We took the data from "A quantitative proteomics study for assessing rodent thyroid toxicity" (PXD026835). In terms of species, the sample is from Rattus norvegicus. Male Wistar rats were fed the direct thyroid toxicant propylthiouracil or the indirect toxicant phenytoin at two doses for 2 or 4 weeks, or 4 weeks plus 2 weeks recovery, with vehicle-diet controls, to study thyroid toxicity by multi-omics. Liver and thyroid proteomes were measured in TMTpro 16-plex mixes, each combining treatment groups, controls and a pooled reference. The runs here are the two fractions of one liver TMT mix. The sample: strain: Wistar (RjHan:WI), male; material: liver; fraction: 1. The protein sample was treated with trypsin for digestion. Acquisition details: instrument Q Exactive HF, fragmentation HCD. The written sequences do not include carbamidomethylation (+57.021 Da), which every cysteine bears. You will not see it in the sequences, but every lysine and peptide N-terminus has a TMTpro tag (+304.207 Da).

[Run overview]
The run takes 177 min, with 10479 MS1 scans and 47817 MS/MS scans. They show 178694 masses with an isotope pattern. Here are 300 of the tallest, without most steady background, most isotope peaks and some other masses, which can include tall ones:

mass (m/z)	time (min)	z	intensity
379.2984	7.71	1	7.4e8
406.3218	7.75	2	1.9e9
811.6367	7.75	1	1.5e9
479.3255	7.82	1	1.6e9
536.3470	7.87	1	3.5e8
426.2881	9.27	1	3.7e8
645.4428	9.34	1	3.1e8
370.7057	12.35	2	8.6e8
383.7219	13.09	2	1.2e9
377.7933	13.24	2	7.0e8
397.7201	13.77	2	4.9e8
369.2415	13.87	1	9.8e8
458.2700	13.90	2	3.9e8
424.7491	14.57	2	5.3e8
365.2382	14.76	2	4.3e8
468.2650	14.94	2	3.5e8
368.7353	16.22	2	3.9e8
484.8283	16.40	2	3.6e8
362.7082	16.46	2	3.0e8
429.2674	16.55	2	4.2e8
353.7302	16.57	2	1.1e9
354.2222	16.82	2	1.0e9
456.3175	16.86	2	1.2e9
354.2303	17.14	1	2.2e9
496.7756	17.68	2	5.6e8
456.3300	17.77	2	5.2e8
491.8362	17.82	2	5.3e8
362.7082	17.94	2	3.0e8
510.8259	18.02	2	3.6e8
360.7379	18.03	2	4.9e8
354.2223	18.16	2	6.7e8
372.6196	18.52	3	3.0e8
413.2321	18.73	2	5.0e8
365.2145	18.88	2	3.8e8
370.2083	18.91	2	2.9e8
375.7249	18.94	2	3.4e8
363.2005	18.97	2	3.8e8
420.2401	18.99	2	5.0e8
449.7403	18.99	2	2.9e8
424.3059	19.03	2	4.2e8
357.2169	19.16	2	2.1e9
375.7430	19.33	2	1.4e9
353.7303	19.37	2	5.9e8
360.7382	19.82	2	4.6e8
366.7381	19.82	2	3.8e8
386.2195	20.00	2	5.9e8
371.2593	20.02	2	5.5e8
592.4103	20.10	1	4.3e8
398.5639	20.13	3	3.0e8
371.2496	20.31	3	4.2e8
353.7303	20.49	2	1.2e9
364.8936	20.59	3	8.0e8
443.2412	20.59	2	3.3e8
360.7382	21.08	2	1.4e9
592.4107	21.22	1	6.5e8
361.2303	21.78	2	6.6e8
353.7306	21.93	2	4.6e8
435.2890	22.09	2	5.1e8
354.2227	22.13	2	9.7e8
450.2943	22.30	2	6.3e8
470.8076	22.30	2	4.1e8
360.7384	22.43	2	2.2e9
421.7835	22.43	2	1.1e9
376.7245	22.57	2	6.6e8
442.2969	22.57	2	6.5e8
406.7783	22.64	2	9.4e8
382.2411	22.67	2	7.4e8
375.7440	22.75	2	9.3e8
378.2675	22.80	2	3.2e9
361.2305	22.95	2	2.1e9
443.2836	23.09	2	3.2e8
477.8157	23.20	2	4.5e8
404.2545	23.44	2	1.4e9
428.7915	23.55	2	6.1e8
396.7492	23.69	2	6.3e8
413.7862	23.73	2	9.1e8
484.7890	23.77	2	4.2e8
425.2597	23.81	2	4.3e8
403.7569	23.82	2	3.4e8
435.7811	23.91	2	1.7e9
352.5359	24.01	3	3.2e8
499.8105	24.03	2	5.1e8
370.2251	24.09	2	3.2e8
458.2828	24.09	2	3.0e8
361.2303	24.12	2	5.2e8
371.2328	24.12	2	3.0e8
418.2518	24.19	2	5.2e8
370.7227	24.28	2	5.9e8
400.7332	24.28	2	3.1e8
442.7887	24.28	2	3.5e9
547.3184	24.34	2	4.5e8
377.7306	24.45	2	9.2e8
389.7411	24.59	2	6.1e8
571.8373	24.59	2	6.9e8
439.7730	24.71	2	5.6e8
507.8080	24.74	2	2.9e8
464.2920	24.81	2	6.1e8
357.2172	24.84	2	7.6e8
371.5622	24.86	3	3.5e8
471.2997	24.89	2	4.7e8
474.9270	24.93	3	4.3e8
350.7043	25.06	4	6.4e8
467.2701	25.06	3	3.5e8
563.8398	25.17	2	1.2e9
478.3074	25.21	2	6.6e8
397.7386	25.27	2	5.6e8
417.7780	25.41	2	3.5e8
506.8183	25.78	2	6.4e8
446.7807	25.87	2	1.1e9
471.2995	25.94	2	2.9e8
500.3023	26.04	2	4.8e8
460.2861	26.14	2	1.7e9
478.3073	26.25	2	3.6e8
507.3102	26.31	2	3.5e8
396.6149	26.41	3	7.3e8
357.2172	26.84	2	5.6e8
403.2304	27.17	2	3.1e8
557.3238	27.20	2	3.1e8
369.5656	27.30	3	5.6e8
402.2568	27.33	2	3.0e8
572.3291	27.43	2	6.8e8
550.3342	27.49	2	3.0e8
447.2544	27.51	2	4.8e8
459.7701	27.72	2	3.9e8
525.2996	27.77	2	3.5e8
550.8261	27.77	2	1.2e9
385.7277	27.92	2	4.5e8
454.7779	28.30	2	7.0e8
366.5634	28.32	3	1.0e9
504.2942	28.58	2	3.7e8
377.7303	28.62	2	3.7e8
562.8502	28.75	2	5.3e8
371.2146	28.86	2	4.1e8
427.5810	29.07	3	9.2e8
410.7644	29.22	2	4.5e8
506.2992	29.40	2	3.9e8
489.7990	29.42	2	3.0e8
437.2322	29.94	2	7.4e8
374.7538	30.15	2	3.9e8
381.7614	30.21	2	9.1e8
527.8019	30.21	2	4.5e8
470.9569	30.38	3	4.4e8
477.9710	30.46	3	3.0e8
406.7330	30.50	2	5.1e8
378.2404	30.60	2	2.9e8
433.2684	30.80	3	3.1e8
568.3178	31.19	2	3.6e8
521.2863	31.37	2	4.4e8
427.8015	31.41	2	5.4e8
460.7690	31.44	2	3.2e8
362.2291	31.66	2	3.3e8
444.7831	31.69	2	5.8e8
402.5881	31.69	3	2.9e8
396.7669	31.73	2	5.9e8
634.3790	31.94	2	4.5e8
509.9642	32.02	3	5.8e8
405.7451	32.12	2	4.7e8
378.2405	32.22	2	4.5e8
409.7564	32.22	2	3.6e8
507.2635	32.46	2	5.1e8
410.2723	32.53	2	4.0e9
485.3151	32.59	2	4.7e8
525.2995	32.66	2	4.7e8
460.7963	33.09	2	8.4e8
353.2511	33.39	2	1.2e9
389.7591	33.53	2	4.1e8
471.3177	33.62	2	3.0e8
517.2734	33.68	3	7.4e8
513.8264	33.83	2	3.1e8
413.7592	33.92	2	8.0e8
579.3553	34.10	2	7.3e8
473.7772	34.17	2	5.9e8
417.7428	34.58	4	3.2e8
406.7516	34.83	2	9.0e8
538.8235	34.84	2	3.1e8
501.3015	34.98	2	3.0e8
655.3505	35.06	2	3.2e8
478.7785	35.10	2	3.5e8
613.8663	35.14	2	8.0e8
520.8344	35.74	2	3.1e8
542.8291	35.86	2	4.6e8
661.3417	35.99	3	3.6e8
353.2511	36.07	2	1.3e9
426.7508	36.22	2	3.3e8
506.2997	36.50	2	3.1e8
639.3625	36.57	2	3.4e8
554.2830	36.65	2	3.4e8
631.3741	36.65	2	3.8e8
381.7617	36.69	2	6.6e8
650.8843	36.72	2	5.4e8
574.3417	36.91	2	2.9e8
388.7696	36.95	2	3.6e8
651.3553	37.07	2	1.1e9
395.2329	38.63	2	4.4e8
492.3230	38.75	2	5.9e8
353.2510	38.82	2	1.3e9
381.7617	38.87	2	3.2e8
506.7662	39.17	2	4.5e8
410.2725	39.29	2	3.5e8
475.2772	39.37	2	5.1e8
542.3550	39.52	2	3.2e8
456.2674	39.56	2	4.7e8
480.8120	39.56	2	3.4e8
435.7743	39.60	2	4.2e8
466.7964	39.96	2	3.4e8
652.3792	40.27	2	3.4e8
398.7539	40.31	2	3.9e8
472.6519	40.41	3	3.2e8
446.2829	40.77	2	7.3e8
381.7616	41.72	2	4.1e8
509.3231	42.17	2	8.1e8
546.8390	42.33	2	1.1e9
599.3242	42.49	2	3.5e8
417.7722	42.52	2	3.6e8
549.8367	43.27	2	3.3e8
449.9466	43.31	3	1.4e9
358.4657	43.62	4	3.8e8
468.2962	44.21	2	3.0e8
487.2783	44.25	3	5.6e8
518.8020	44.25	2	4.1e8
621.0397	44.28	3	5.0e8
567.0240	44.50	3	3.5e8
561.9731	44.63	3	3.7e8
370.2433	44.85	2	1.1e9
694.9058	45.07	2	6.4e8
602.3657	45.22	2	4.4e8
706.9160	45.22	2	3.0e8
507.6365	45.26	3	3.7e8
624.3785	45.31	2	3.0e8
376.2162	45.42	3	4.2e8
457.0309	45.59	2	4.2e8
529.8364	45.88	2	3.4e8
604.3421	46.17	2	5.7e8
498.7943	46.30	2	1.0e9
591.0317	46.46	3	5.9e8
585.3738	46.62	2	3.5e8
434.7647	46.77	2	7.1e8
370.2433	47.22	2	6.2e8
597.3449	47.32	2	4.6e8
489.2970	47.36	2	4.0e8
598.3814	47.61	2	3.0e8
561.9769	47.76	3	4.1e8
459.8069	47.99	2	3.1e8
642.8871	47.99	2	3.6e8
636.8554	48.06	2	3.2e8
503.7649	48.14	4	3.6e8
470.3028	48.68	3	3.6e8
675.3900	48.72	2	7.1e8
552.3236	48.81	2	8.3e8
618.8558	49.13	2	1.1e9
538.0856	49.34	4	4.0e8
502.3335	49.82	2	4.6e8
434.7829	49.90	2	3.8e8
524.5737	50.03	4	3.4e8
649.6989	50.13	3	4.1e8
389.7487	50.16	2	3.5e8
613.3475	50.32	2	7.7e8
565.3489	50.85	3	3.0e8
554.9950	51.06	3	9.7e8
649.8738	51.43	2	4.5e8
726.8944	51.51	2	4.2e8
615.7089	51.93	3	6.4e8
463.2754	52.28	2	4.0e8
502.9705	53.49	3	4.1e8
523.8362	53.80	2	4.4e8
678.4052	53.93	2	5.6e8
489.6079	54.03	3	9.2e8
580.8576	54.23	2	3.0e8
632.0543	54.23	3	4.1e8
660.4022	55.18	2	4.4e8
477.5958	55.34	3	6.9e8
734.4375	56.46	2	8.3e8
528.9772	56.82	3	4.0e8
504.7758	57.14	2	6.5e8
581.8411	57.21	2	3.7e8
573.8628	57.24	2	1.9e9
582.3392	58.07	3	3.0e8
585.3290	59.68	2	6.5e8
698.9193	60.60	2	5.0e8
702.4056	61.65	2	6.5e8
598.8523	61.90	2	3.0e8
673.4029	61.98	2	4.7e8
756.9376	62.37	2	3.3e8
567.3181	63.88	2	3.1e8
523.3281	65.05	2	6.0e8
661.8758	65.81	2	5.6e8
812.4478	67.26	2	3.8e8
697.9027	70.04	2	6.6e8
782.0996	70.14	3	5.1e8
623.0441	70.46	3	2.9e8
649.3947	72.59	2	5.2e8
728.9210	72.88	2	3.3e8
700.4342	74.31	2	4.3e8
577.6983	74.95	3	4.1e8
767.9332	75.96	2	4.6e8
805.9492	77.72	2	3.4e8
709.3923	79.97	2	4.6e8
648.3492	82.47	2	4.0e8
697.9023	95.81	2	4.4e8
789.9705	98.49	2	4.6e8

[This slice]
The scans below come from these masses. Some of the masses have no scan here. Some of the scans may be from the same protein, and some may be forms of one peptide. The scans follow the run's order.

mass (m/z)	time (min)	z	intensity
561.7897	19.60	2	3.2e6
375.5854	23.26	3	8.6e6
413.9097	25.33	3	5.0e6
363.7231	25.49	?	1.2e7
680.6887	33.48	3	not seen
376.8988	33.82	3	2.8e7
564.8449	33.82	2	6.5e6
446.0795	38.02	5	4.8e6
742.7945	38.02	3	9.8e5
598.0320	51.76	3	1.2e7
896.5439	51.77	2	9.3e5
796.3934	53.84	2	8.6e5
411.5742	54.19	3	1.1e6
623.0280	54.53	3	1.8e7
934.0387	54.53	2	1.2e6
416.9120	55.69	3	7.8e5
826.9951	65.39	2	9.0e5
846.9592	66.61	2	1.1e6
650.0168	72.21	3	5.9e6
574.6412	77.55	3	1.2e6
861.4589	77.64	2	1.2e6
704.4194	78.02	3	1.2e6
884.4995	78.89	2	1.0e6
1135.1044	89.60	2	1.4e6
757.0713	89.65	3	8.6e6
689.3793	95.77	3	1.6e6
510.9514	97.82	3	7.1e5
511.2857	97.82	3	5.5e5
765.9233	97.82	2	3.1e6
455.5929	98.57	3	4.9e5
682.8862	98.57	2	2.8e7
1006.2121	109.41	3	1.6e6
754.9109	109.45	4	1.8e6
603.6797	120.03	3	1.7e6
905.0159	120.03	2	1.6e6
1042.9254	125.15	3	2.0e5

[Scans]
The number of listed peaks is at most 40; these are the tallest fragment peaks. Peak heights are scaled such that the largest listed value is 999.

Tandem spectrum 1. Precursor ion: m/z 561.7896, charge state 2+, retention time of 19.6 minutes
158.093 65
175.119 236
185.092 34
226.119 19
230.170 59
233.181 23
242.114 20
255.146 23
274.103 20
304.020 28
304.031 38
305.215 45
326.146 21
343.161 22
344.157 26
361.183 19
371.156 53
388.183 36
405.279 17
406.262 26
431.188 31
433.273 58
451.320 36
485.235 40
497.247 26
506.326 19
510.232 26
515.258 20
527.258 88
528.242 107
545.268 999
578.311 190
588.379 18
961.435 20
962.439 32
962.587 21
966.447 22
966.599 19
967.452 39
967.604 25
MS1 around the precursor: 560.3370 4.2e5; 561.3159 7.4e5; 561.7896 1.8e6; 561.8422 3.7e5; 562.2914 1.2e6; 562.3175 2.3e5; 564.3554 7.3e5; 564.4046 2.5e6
Hits:
1. TGDPSGER [0.90]
Assignments: 175.119 -> y1; 361.183 -> y3; 545.268 -> y5; 406.262 -> b1; 578.311 -> b3; 158.093 -> y1-NH3; 344.157 -> y3-NH3; 431.188 -> y4-NH3; 527.258 -> y5-H2O; 528.242 -> y5-NH3; 185.092 -> int(PS); 242.114 -> int(PSG); 274.103 -> int(SGE); 371.156 -> int(PSGE); 305.215 -> tag ion

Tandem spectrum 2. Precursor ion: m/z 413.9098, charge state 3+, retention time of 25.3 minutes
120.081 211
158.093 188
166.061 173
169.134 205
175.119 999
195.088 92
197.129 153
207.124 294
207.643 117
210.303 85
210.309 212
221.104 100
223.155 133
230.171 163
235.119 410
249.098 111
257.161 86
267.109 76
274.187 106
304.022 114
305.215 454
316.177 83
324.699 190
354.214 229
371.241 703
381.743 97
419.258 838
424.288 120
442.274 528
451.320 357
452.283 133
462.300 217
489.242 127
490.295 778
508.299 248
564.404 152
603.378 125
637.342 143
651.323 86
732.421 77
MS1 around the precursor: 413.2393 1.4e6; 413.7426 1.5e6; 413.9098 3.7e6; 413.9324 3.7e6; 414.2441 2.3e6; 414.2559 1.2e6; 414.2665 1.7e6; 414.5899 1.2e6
Hits:
1. NAIEHPVR [0.99]
Assignments: 175.119 -> y1; 274.187 -> y2; 371.241 -> y3; 508.299 -> y4; 637.342 -> y5; 419.258 -> b1; 490.295 -> b2; 603.378 -> b3; 732.421 -> b4; 158.093 -> y1-NH3; 257.161 -> y2-NH3; 354.214 -> y3-NH3; 462.300 -> a2; 169.134 -> int(PV-CO); 197.129 -> int(PV); 207.124 -> int(HP-CO); 235.119 -> int(HP); 249.098 -> int(EH-H2O); 267.109 -> int(EH); 305.215 -> tag ion

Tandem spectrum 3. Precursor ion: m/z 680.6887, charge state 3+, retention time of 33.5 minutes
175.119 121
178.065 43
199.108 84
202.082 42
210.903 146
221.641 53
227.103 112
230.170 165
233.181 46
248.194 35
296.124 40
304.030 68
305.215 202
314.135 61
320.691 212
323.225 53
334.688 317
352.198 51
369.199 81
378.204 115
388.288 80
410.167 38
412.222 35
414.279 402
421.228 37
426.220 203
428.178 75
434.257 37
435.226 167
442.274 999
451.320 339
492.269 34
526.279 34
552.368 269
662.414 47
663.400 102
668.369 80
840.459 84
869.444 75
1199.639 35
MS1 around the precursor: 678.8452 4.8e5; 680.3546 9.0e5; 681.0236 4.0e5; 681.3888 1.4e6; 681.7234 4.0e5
Hits: none found

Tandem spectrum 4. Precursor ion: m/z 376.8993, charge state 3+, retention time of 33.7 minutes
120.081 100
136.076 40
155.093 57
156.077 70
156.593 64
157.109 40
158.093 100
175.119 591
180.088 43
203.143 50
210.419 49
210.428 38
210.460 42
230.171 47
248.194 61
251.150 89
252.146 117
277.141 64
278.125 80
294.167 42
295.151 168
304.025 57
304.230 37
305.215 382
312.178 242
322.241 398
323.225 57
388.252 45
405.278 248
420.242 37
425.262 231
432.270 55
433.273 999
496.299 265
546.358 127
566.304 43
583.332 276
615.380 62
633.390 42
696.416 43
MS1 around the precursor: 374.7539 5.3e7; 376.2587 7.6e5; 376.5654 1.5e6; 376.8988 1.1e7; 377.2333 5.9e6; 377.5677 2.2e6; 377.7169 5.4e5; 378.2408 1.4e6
Hits:
1. QLSALHR [0.99]
Assignments: 175.119 -> y1; 312.178 -> y2; 156.593 -> y2 2+; 425.262 -> y3; 496.299 -> y4; 583.332 -> y5; 696.416 -> y6; 433.273 -> b1; 546.358 -> b2; 633.390 -> b3; 157.109 -> y1-H2O; 158.093 -> y1-NH3; 294.167 -> y2-H2O; 295.151 -> y2-NH3; 566.304 -> y5-NH3; 615.380 -> b3-H2O; 405.278 -> a1; 251.150 -> int(LH); 305.215 -> tag ion

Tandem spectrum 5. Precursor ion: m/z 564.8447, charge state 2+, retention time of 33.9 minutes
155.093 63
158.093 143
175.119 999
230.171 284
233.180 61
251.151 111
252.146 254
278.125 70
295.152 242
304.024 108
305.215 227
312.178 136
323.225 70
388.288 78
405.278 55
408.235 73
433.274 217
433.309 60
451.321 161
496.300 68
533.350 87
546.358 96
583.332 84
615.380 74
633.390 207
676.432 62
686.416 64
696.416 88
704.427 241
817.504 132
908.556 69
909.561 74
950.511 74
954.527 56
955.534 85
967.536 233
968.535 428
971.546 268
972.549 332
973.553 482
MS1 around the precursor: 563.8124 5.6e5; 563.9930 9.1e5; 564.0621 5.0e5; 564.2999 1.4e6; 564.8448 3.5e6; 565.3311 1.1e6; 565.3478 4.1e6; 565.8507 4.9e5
The same neutral mass as scan 4, at another charge and at about the same time. Recurring here: scan 4's b1, b2, b3, y1, y2, y4, y5 and y6.
Hits:
1. QLSALHR [0.99]
Assignments: 175.119 -> y1; 312.178 -> y2; 496.300 -> y4; 583.332 -> y5; 696.416 -> y6; 433.274 -> b1; 546.358 -> b2; 633.390 -> b3; 704.427 -> b4; 817.504 -> b5; 158.093 -> y1-NH3; 295.152 -> y2-NH3; 408.235 -> y3-NH3; 615.380 -> b3-H2O; 686.416 -> b4-H2O; 405.278 -> a1; 676.432 -> a4; 251.151 -> int(LH); 305.215 -> tag ion

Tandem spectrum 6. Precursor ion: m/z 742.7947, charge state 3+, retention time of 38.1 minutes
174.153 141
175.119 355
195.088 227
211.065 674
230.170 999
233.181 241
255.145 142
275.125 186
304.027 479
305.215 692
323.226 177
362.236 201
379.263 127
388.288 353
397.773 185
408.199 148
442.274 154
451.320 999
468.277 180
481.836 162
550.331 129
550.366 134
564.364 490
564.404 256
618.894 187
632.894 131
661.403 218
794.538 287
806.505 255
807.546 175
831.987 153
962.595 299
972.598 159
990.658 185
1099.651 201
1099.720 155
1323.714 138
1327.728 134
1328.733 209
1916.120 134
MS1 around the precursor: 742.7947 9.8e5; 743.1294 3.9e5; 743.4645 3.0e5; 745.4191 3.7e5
Hits:
1. GKPVHHGVNQLK [0.99]
Assignments: 451.320 -> y1; 564.404 -> y2; 806.505 -> y4; 962.595 -> y6; 1099.651 -> y7; 550.331 -> y7 2+; 362.236 -> b1; 794.538 -> b2; 397.773 -> b2 2+; 990.658 -> b4; 564.364 -> b5 2+; 632.894 -> b6 2+; 661.403 -> b7 2+; 831.987 -> b10 2+; 408.199 -> int(HGVN); 305.215 -> tag ion

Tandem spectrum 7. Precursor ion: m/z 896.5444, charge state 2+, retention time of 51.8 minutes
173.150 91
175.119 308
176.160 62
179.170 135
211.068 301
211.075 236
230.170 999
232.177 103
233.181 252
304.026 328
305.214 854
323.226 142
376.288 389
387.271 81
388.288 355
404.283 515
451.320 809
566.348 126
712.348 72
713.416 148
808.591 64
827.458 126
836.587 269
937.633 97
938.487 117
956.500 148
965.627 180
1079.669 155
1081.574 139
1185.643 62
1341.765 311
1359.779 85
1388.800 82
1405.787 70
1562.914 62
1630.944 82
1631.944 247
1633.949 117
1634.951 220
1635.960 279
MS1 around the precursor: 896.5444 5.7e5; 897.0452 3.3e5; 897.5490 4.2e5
Hits:
1. VKENFDK [0.99]
Assignments: 451.320 -> y1; 566.348 -> y2; 713.416 -> y3; 827.458 -> y4; 956.500 -> y5; 1388.800 -> y6; 404.283 -> b1; 836.587 -> b2; 965.627 -> b3; 1079.669 -> b4; 1341.765 -> b6; 938.487 -> y5-H2O; 376.288 -> a1; 808.591 -> a2; 937.633 -> a3; 305.214 -> tag ion

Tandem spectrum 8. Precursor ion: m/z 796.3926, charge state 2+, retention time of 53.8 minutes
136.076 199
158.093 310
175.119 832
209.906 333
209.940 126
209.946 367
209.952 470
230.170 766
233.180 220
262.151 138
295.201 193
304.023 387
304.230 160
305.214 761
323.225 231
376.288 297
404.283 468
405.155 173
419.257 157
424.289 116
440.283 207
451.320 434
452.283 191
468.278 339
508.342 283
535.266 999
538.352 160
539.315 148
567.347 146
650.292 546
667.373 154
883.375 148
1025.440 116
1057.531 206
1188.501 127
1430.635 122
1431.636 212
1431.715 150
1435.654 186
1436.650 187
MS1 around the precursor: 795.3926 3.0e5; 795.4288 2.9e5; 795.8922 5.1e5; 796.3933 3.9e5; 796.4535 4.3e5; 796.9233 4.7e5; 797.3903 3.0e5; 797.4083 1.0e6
Hits:
1. VYGTTDDLCSR selected as M+1 [0.99]
Assignments: 175.119 -> y1; 262.151 -> y2; 535.266 -> y4; 650.292 -> y5; 404.283 -> b1; 567.347 -> b2; 158.093 -> y1-NH3; 405.155 -> y3-NH3; 376.288 -> a1; 136.076 -> immonium Y; 305.214 -> tag ion

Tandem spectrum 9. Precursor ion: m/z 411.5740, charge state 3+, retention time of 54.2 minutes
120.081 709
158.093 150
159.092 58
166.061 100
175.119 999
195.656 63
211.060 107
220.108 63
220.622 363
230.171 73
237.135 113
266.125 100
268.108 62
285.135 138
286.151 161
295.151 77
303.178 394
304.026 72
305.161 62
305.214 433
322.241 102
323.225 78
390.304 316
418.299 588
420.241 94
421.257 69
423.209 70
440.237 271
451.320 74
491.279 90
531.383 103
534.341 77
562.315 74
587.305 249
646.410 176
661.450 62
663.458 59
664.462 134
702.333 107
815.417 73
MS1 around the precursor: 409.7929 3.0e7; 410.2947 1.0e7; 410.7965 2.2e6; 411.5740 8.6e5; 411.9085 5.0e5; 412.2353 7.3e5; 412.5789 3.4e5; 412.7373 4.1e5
Hits:
1. ILDFHQR [0.99]
Assignments: 175.119 -> y1; 303.178 -> y2; 440.237 -> y3; 220.622 -> y3 2+; 587.305 -> y4; 702.333 -> y5; 815.417 -> y6; 418.299 -> b1; 531.383 -> b2; 646.410 -> b3; 158.093 -> y1-NH3; 286.151 -> y2-NH3; 423.209 -> y3-NH3; 390.304 -> a1; 266.125 -> int(HQ); 285.135 -> int(FH); 120.081 -> immonium F; 305.214 -> tag ion

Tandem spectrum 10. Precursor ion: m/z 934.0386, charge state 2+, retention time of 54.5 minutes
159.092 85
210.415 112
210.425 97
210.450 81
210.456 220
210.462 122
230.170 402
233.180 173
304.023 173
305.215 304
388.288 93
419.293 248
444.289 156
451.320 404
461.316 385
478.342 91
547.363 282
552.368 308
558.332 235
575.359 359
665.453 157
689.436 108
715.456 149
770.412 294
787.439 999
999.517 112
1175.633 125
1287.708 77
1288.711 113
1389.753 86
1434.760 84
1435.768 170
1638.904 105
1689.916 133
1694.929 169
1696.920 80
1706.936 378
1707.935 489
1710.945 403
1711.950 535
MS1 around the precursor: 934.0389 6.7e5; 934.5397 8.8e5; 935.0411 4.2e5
Hits:
1. RNPDTQWITK [0.99]
Assignments: 451.320 -> y1; 552.368 -> y2; 665.453 -> y3; 461.316 -> b1; 575.359 -> b2; 787.439 -> b4; 558.332 -> b2-NH3; 770.412 -> b4-NH3; 999.517 -> b6-NH3; 547.363 -> a2; 159.092 -> immonium W; 305.215 -> tag ion

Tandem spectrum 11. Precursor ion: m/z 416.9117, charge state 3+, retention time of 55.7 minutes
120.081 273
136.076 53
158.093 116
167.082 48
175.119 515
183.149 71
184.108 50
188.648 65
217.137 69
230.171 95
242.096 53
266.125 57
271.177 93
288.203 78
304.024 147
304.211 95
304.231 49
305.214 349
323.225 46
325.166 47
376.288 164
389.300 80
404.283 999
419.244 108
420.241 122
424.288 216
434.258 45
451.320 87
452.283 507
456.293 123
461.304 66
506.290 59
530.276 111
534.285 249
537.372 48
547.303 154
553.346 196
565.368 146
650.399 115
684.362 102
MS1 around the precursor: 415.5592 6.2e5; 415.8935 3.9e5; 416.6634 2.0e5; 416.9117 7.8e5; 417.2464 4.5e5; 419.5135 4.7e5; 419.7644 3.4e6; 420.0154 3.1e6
Hits:
1. FLHQMIR [0.99]
Assignments: 175.119 -> y1; 288.203 -> y2; 419.244 -> y3; 547.303 -> y4; 684.362 -> y5; 452.283 -> b1; 565.368 -> b2; 158.093 -> y1-NH3; 271.177 -> y2-NH3; 530.276 -> y4-NH3; 424.288 -> a1; 537.372 -> a2; 266.125 -> int(HQ); 120.081 -> immonium F; 305.214 -> tag ion

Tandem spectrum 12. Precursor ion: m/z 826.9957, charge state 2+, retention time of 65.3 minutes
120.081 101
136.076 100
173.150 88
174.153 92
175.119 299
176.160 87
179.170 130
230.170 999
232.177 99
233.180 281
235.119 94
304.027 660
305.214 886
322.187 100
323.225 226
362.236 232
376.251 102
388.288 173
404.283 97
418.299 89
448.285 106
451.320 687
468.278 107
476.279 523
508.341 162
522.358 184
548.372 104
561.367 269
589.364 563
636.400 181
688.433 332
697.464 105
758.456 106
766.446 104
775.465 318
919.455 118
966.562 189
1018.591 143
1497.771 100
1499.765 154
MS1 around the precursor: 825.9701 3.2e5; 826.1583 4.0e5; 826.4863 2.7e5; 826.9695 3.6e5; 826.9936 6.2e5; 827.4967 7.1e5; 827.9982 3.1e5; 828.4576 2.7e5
Hits:
1. GNLVSIENAK [0.99]
Assignments: 451.320 -> y1; 522.358 -> y2; 636.400 -> y3; 362.236 -> b1; 476.279 -> b2; 589.364 -> b3; 688.433 -> b4; 775.465 -> b5; 448.285 -> a2; 561.367 -> a3; 305.214 -> tag ion

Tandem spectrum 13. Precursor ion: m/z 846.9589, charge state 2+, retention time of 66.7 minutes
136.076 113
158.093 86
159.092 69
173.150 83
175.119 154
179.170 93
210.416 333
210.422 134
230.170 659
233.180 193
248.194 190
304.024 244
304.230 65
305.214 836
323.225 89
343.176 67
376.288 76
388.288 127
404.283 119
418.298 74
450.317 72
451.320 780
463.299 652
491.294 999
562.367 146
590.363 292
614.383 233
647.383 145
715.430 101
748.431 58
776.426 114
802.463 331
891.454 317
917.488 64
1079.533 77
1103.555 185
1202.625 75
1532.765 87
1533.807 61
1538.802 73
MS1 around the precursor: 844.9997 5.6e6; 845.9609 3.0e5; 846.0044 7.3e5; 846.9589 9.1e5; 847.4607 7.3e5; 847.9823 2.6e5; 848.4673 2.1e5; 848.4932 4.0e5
Hits:
1. WVGEDSTYK [0.99]
Assignments: 451.320 -> y1; 614.383 -> y2; 715.430 -> y3; 802.463 -> y4; 917.488 -> y5; 1103.555 -> y7; 1202.625 -> y8; 491.294 -> b1; 590.363 -> b2; 647.383 -> b3; 776.426 -> b4; 891.454 -> b5; 1079.533 -> b7; 463.299 -> a1; 562.367 -> a2; 748.431 -> a4; 136.076 -> immonium Y; 159.092 -> immonium W; 305.214 -> tag ion

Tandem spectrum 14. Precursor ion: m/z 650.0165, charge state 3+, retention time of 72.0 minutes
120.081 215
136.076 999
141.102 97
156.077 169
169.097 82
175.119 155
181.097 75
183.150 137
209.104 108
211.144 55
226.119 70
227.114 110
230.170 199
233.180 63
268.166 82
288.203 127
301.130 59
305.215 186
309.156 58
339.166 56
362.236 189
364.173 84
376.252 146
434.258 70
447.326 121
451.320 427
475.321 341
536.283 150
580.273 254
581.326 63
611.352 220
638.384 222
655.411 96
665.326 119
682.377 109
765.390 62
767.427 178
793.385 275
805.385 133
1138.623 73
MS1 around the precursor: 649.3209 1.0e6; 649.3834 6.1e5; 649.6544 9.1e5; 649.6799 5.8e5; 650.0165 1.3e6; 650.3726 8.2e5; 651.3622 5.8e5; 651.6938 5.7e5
Hits:
1. ACEQPLGYICK selected as M+1 [0.99]
Assignments: 451.320 -> y1; 611.352 -> y2; 376.252 -> b1; 536.283 -> b2; 665.326 -> b3; 793.385 -> b4; 765.390 -> a4; 268.166 -> int(PLG); 136.076 -> immonium Y; 305.215 -> tag ion

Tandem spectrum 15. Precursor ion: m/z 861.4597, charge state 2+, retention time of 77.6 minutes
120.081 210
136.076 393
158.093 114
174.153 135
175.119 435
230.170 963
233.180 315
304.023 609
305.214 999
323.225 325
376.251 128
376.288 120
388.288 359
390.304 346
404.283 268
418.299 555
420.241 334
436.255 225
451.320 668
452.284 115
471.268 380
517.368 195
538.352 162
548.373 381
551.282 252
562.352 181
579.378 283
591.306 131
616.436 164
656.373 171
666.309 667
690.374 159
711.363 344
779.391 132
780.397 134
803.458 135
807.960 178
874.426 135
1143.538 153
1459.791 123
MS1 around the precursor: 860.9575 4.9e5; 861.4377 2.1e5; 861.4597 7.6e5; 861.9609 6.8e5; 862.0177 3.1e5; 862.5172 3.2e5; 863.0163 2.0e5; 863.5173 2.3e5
Hits:
1. MDDLTFDQK selected as M+1 [0.85]
2. other [0.15]
Assignments: 451.320 -> y1; 579.378 -> y2; 436.255 -> b1; 551.282 -> b2; 666.309 -> b3; 779.391 -> b4; 562.352 -> y2-NH3; 120.081 -> immonium F; 305.214 -> tag ion; 780.397 -> b4 isotope

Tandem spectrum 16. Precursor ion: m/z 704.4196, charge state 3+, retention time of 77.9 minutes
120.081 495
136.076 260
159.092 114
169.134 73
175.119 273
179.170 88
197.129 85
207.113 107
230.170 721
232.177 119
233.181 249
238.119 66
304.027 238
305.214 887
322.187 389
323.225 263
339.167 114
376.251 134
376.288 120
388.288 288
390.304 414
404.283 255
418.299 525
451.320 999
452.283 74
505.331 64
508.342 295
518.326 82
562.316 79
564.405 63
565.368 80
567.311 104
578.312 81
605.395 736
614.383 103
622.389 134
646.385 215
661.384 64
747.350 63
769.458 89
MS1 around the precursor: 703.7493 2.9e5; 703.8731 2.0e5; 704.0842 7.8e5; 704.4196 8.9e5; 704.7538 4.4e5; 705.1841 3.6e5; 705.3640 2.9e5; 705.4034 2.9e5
Hits:
1. IFGFAEEEKK selected as M+1 [0.99]
Assignments: 451.320 -> y1; 418.299 -> b1; 565.368 -> b2; 622.389 -> b3; 769.458 -> b4; 390.304 -> a1; 120.081 -> immonium F; 305.214 -> tag ion

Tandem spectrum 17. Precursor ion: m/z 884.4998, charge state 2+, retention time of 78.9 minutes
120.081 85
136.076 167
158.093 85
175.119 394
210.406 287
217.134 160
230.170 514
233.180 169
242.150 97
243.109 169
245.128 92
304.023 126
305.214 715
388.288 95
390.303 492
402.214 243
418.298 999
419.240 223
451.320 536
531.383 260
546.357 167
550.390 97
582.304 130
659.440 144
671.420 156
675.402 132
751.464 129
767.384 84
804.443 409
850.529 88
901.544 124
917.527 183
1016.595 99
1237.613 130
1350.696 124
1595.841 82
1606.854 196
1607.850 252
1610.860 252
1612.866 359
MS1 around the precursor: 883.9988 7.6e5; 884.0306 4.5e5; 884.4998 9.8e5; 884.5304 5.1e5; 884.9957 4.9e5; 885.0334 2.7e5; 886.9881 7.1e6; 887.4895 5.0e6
Hits:
1. LIQNQVANYPFR selected as M+1 [0.99]
Assignments: 175.119 -> y1; 419.240 -> y3; 582.304 -> y4; 767.384 -> y6; 418.298 -> b1; 531.383 -> b2; 659.440 -> b3; 901.544 -> b5; 158.093 -> y1-NH3; 402.214 -> y3-NH3; 390.303 -> a1; 120.081 -> immonium F; 136.076 -> immonium Y; 305.214 -> tag ion

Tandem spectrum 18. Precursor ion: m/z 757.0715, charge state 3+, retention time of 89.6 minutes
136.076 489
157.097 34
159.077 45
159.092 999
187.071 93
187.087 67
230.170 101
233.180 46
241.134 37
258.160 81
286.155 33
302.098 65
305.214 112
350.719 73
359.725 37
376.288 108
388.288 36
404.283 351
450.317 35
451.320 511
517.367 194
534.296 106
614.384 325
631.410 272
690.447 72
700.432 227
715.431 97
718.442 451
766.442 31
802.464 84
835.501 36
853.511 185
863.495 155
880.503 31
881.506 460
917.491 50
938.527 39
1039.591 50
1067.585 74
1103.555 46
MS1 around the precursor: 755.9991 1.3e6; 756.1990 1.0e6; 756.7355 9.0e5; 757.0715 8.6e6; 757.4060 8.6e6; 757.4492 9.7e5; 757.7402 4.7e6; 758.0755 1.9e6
Compared with scan 13, the neutral mass is about 576.29 Da heavier. The peaks in common include that scan's y1, y2, y3, y4, y5 and y7. Moved by the same mass: scan 13's b1 to 1067.585 (b6 here).
Hits:
1. VLNSYWVGEDSTYK [0.99]
Assignments: 451.320 -> y1; 614.384 -> y2; 715.431 -> y3; 802.464 -> y4; 917.491 -> y5; 1103.555 -> y7; 404.283 -> b1; 517.367 -> b2; 631.410 -> b3; 718.442 -> b4; 881.506 -> b5; 1067.585 -> b6; 700.432 -> b4-H2O; 863.495 -> b5-H2O; 376.288 -> a1; 690.447 -> a4; 853.511 -> a5; 1039.591 -> a6; 157.097 -> int(VG); 159.077 -> int(GE-CO); 187.071 -> int(GE); 258.160 -> int(WV-CO); 286.155 -> int(WV); 302.098 -> int(GED); 136.076 -> immonium Y; 159.092 -> immonium W; 305.214 -> tag ion

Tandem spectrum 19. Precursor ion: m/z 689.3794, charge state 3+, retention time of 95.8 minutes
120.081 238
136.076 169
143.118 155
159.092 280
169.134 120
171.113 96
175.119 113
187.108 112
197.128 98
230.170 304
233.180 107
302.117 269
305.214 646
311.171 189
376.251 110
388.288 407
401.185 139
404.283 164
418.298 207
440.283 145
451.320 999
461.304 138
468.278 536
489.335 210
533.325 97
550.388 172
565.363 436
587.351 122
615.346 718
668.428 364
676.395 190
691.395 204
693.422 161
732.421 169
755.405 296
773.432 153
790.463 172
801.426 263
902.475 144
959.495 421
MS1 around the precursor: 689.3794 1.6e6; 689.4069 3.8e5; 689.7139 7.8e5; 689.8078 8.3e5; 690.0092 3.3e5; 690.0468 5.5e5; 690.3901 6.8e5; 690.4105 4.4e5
Hits:
1. YFWTGLSDVQNK [0.99]
Assignments: 451.320 -> y1; 565.363 -> y2; 693.422 -> y3; 468.278 -> b1; 615.346 -> b2; 801.426 -> b3; 902.475 -> b4; 959.495 -> b5; 676.395 -> y3-NH3; 440.283 -> a1; 587.351 -> a2; 773.432 -> a3; 143.118 -> int(GL-CO); 171.113 -> int(GL); 120.081 -> immonium F; 136.076 -> immonium Y; 159.092 -> immonium W; 305.214 -> tag ion

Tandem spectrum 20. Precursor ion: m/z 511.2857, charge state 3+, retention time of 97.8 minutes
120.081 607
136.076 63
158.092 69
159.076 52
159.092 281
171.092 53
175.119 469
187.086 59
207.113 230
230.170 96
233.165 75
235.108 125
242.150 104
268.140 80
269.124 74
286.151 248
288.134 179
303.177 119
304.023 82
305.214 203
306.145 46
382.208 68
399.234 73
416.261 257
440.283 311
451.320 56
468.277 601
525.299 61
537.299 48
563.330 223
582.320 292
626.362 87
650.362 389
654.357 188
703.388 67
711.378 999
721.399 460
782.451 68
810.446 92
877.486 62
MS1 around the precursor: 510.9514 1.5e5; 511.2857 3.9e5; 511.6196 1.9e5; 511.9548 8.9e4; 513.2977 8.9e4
Hits:
1. YWGVASFLQR selected as M+1 [0.99]
Assignments: 175.119 -> y1; 303.177 -> y2; 416.261 -> y3; 563.330 -> y4; 650.362 -> y5; 721.399 -> y6; 877.486 -> y8; 468.277 -> b1; 654.357 -> b2; 711.378 -> b3; 810.446 -> b4; 158.092 -> y1-NH3; 286.151 -> y2-NH3; 399.234 -> y3-NH3; 703.388 -> y6-H2O; 440.283 -> a1; 626.362 -> a2; 782.451 -> a4; 159.076 -> int(AS); 207.113 -> int(SF-CO); 235.108 -> int(SF); 242.150 -> int(LQ); 288.134 -> int(ASF-H2O); 306.145 -> int(ASF); 120.081 -> immonium F; 136.076 -> immonium Y; 159.092 -> immonium W; 305.214 -> tag ion

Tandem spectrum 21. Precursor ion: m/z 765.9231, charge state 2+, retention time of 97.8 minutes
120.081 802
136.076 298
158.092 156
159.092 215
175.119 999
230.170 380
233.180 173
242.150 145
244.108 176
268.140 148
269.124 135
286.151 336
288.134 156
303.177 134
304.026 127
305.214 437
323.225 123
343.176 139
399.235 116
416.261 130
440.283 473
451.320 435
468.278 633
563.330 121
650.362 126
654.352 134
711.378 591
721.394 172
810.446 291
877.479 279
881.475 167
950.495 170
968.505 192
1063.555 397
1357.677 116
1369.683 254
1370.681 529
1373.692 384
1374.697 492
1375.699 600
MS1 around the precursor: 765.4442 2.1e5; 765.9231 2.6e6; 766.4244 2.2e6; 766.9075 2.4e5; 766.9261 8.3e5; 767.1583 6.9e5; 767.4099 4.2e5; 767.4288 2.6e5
Hits:
1. YWGVASFLQR [0.99]
Assignments: 175.119 -> y1; 303.177 -> y2; 416.261 -> y3; 563.330 -> y4; 650.362 -> y5; 721.394 -> y6; 468.278 -> b1; 654.352 -> b2; 711.378 -> b3; 810.446 -> b4; 881.475 -> b5; 158.092 -> y1-NH3; 286.151 -> y2-NH3; 399.235 -> y3-NH3; 440.283 -> a1; 242.150 -> int(LQ); 244.108 -> int(WG); 343.176 -> int(WGV); 120.081 -> immonium F; 136.076 -> immonium Y; 159.092 -> immonium W; 305.214 -> tag ion

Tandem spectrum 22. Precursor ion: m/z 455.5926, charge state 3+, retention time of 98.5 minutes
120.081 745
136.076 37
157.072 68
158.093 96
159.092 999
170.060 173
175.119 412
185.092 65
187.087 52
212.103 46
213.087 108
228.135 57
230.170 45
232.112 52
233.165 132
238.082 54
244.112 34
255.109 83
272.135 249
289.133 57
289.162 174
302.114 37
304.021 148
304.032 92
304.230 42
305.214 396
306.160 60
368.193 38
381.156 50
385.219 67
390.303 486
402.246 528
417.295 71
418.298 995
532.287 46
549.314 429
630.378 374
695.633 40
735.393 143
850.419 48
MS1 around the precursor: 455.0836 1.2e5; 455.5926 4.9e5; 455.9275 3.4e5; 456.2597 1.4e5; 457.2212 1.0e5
Hits:
1. IPDWFLNR [0.99]
Assignments: 175.119 -> y1; 289.162 -> y2; 402.246 -> y3; 549.314 -> y4; 735.393 -> y5; 850.419 -> y6; 418.298 -> b1; 630.378 -> b3; 158.093 -> y1-NH3; 272.135 -> y2-NH3; 385.219 -> y3-NH3; 532.287 -> y4-NH3; 390.303 -> a1; 185.092 -> int(PD-CO); 213.087 -> int(PD); 228.135 -> int(LN); 302.114 -> int(DW); 120.081 -> immonium F; 159.092 -> immonium W; 305.214 -> tag ion

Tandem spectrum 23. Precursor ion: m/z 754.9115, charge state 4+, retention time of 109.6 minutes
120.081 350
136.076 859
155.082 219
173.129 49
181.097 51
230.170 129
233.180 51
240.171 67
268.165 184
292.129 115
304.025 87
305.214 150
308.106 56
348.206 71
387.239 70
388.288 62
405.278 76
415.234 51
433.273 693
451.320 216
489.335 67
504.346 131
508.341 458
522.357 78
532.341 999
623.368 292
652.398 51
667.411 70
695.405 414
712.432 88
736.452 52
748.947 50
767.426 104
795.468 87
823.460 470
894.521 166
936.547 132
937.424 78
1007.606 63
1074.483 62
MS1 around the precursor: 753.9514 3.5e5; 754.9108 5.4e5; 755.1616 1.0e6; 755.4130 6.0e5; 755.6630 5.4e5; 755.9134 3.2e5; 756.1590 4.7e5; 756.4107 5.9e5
Hits:
1. QVYQLPGLFCYAQHIASIDGK [0.99]
Assignments: 451.320 -> y1; 508.341 -> y2; 623.368 -> y3; 736.452 -> y4; 894.521 -> y6; 1007.606 -> y7; 433.273 -> b1; 532.341 -> b2; 695.405 -> b3; 823.460 -> b4; 936.547 -> b5; 405.278 -> a1; 504.346 -> a2; 667.411 -> a3; 795.468 -> a4; 155.082 -> int(PG); 268.165 -> int(LPG); 292.129 -> int(YQ); 308.106 -> int(FC); 415.234 -> int(PGLF); 120.081 -> immonium F; 136.076 -> immonium Y; 305.214 -> tag ion

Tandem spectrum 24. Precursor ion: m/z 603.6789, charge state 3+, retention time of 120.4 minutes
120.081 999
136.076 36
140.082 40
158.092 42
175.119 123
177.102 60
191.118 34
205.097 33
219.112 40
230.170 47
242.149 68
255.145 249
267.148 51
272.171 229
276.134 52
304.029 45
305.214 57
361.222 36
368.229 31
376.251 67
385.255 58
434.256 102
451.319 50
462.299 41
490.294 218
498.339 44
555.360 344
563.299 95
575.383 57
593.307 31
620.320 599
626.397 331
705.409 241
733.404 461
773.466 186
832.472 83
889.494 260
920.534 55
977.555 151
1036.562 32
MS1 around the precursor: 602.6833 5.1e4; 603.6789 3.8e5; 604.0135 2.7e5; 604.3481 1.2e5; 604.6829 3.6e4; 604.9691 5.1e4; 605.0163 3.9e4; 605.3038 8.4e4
Hits:
1. EEGIVGFFAGLIPR [0.99]
Assignments: 175.119 -> y1; 272.171 -> y2; 385.255 -> y3; 498.339 -> y4; 555.360 -> y5; 626.397 -> y6; 773.466 -> y7; 920.534 -> y8; 977.555 -> y9; 434.256 -> b1; 563.299 -> b2; 620.320 -> b3; 733.404 -> b4; 832.472 -> b5; 889.494 -> b6; 1036.562 -> b7; 158.092 -> y1-NH3; 255.145 -> y2-NH3; 368.229 -> y3-NH3; 705.409 -> a4; 177.102 -> int(GF-CO); 191.118 -> int(FA-CO); 205.097 -> int(GF); 219.112 -> int(FA); 242.149 -> int(AGL); 276.134 -> int(FAG); 120.081 -> immonium F; 305.214 -> tag ion

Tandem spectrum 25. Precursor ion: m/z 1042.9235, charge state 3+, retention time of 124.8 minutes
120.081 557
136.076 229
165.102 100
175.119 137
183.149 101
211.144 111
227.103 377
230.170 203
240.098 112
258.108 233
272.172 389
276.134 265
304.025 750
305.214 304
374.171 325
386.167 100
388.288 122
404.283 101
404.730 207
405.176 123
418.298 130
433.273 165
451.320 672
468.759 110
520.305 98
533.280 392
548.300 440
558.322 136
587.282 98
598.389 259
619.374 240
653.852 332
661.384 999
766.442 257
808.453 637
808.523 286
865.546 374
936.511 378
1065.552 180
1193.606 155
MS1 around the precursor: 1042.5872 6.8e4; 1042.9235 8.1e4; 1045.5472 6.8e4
Hits:
1. QDIFQEQLAAIPEFVNLGPLFK selected as M+1 [0.98]
Assignments: 451.320 -> y1; 598.389 -> y2; 808.523 -> y4; 865.546 -> y5; 433.273 -> b1; 548.300 -> b2; 661.384 -> b3; 808.453 -> b4; 936.511 -> b5; 1065.552 -> b6; 1193.606 -> b7; 520.305 -> a2; 183.149 -> int(IP-CO); 211.144 -> int(IP); 227.103 -> int(PE); 240.098 -> int(QE-H2O); 258.108 -> int(QE); 276.134 -> int(FQ); 374.171 -> int(PEF); 386.167 -> int(QEQ); 405.176 -> int(FQE); 587.282 -> int(PEFVN); 120.081 -> immonium F; 305.214 -> tag ion

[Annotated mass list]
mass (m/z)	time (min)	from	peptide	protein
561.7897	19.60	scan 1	TGDPSGER	Mrc1
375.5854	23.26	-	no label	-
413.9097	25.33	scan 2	NAIEHPVR	Tm9sf2
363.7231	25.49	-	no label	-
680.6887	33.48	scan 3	no label	-
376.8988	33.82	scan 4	QLSALHR	Rpl15
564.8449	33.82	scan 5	QLSALHR	Rpl15
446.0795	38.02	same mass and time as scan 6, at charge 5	GKPVHHGVNQLK	Rpl15
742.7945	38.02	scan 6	GKPVHHGVNQLK	Rpl15
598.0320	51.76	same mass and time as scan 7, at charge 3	VKENFDK	Rbp4
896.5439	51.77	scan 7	VKENFDK	Rbp4
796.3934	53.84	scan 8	VYGTTDDLCSR selected as M+1	Mrc1
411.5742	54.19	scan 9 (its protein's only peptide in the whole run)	ILDFHQR	Farp2 (rests on one peptide)
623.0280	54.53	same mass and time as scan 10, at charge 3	RNPDTQWITK	Rpl15
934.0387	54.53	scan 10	RNPDTQWITK	Rpl15
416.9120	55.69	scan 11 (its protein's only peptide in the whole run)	FLHQMIR	Washc5 (rests on one peptide)
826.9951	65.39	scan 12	GNLVSIENAK	Mrc1
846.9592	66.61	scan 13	WVGEDSTYK	Rpl15
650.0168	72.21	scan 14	ACEQPLGYICK selected as M+1	Mrc1
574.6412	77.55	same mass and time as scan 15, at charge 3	MDDLTFDQK selected as M+1	Bbox1
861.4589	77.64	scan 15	MDDLTFDQK selected as M+1	Bbox1
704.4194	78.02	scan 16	IFGFAEEEKK selected as M+1	Mrc1
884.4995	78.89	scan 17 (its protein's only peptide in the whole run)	LIQNQVANYPFR selected as M+1	Lmf2 (rests on one peptide)
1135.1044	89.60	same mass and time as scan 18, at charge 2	VLNSYWVGEDSTYK	Rpl15
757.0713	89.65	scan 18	VLNSYWVGEDSTYK	Rpl15
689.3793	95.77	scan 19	YFWTGLSDVQNK	Mrc1
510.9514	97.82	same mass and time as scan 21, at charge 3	YWGVASFLQR	Rbp4
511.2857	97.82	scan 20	YWGVASFLQR selected as M+1	Rbp4
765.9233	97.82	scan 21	YWGVASFLQR	Rbp4
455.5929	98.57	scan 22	IPDWFLNR	Rps18
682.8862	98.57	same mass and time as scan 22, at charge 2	IPDWFLNR	Rps18
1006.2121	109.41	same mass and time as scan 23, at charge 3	QVYQLPGLFCYAQHIASIDGK	Mtch2
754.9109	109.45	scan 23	QVYQLPGLFCYAQHIASIDGK	Mtch2
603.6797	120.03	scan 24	EEGIVGFFAGLIPR	Mtch2
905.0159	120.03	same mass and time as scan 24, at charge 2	EEGIVGFFAGLIPR	Mtch2
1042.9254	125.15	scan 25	QDIFQEQLAAIPEFVNLGPLFK selected as M+1	Copg2

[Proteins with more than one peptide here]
- Scans 1, 8, 12, 14, 16 and 19: 6 peptides of Macrophage mannose receptor 1 (Mrc1, D3ZD31). These scans cover residues 148-158, 484-494, 569-580, 965-974, 988-997 and 1328-1335 of its 1463 residues.
- Scans 4, 5, 6, 10, 13 and 18: 5 peptides of Large ribosomal subunit protein eL15 (Rpl15, P61314). These scans cover residues 32-38, 82-93, 115-128 and 144-153 of its 204 residues.
- Scans 7, 20 and 21: 2 peptides of Retinol-binding protein 4 (Rbp4, P04916). These scans cover residues 29-35 and 108-117 of its 201 residues.
- Scans 23 and 24: 2 peptides of Mitochondrial carrier homolog 2 (Mtch2, A0A0G2K7P7). These scans cover residues 47-67 and 163-176 of its 294 residues.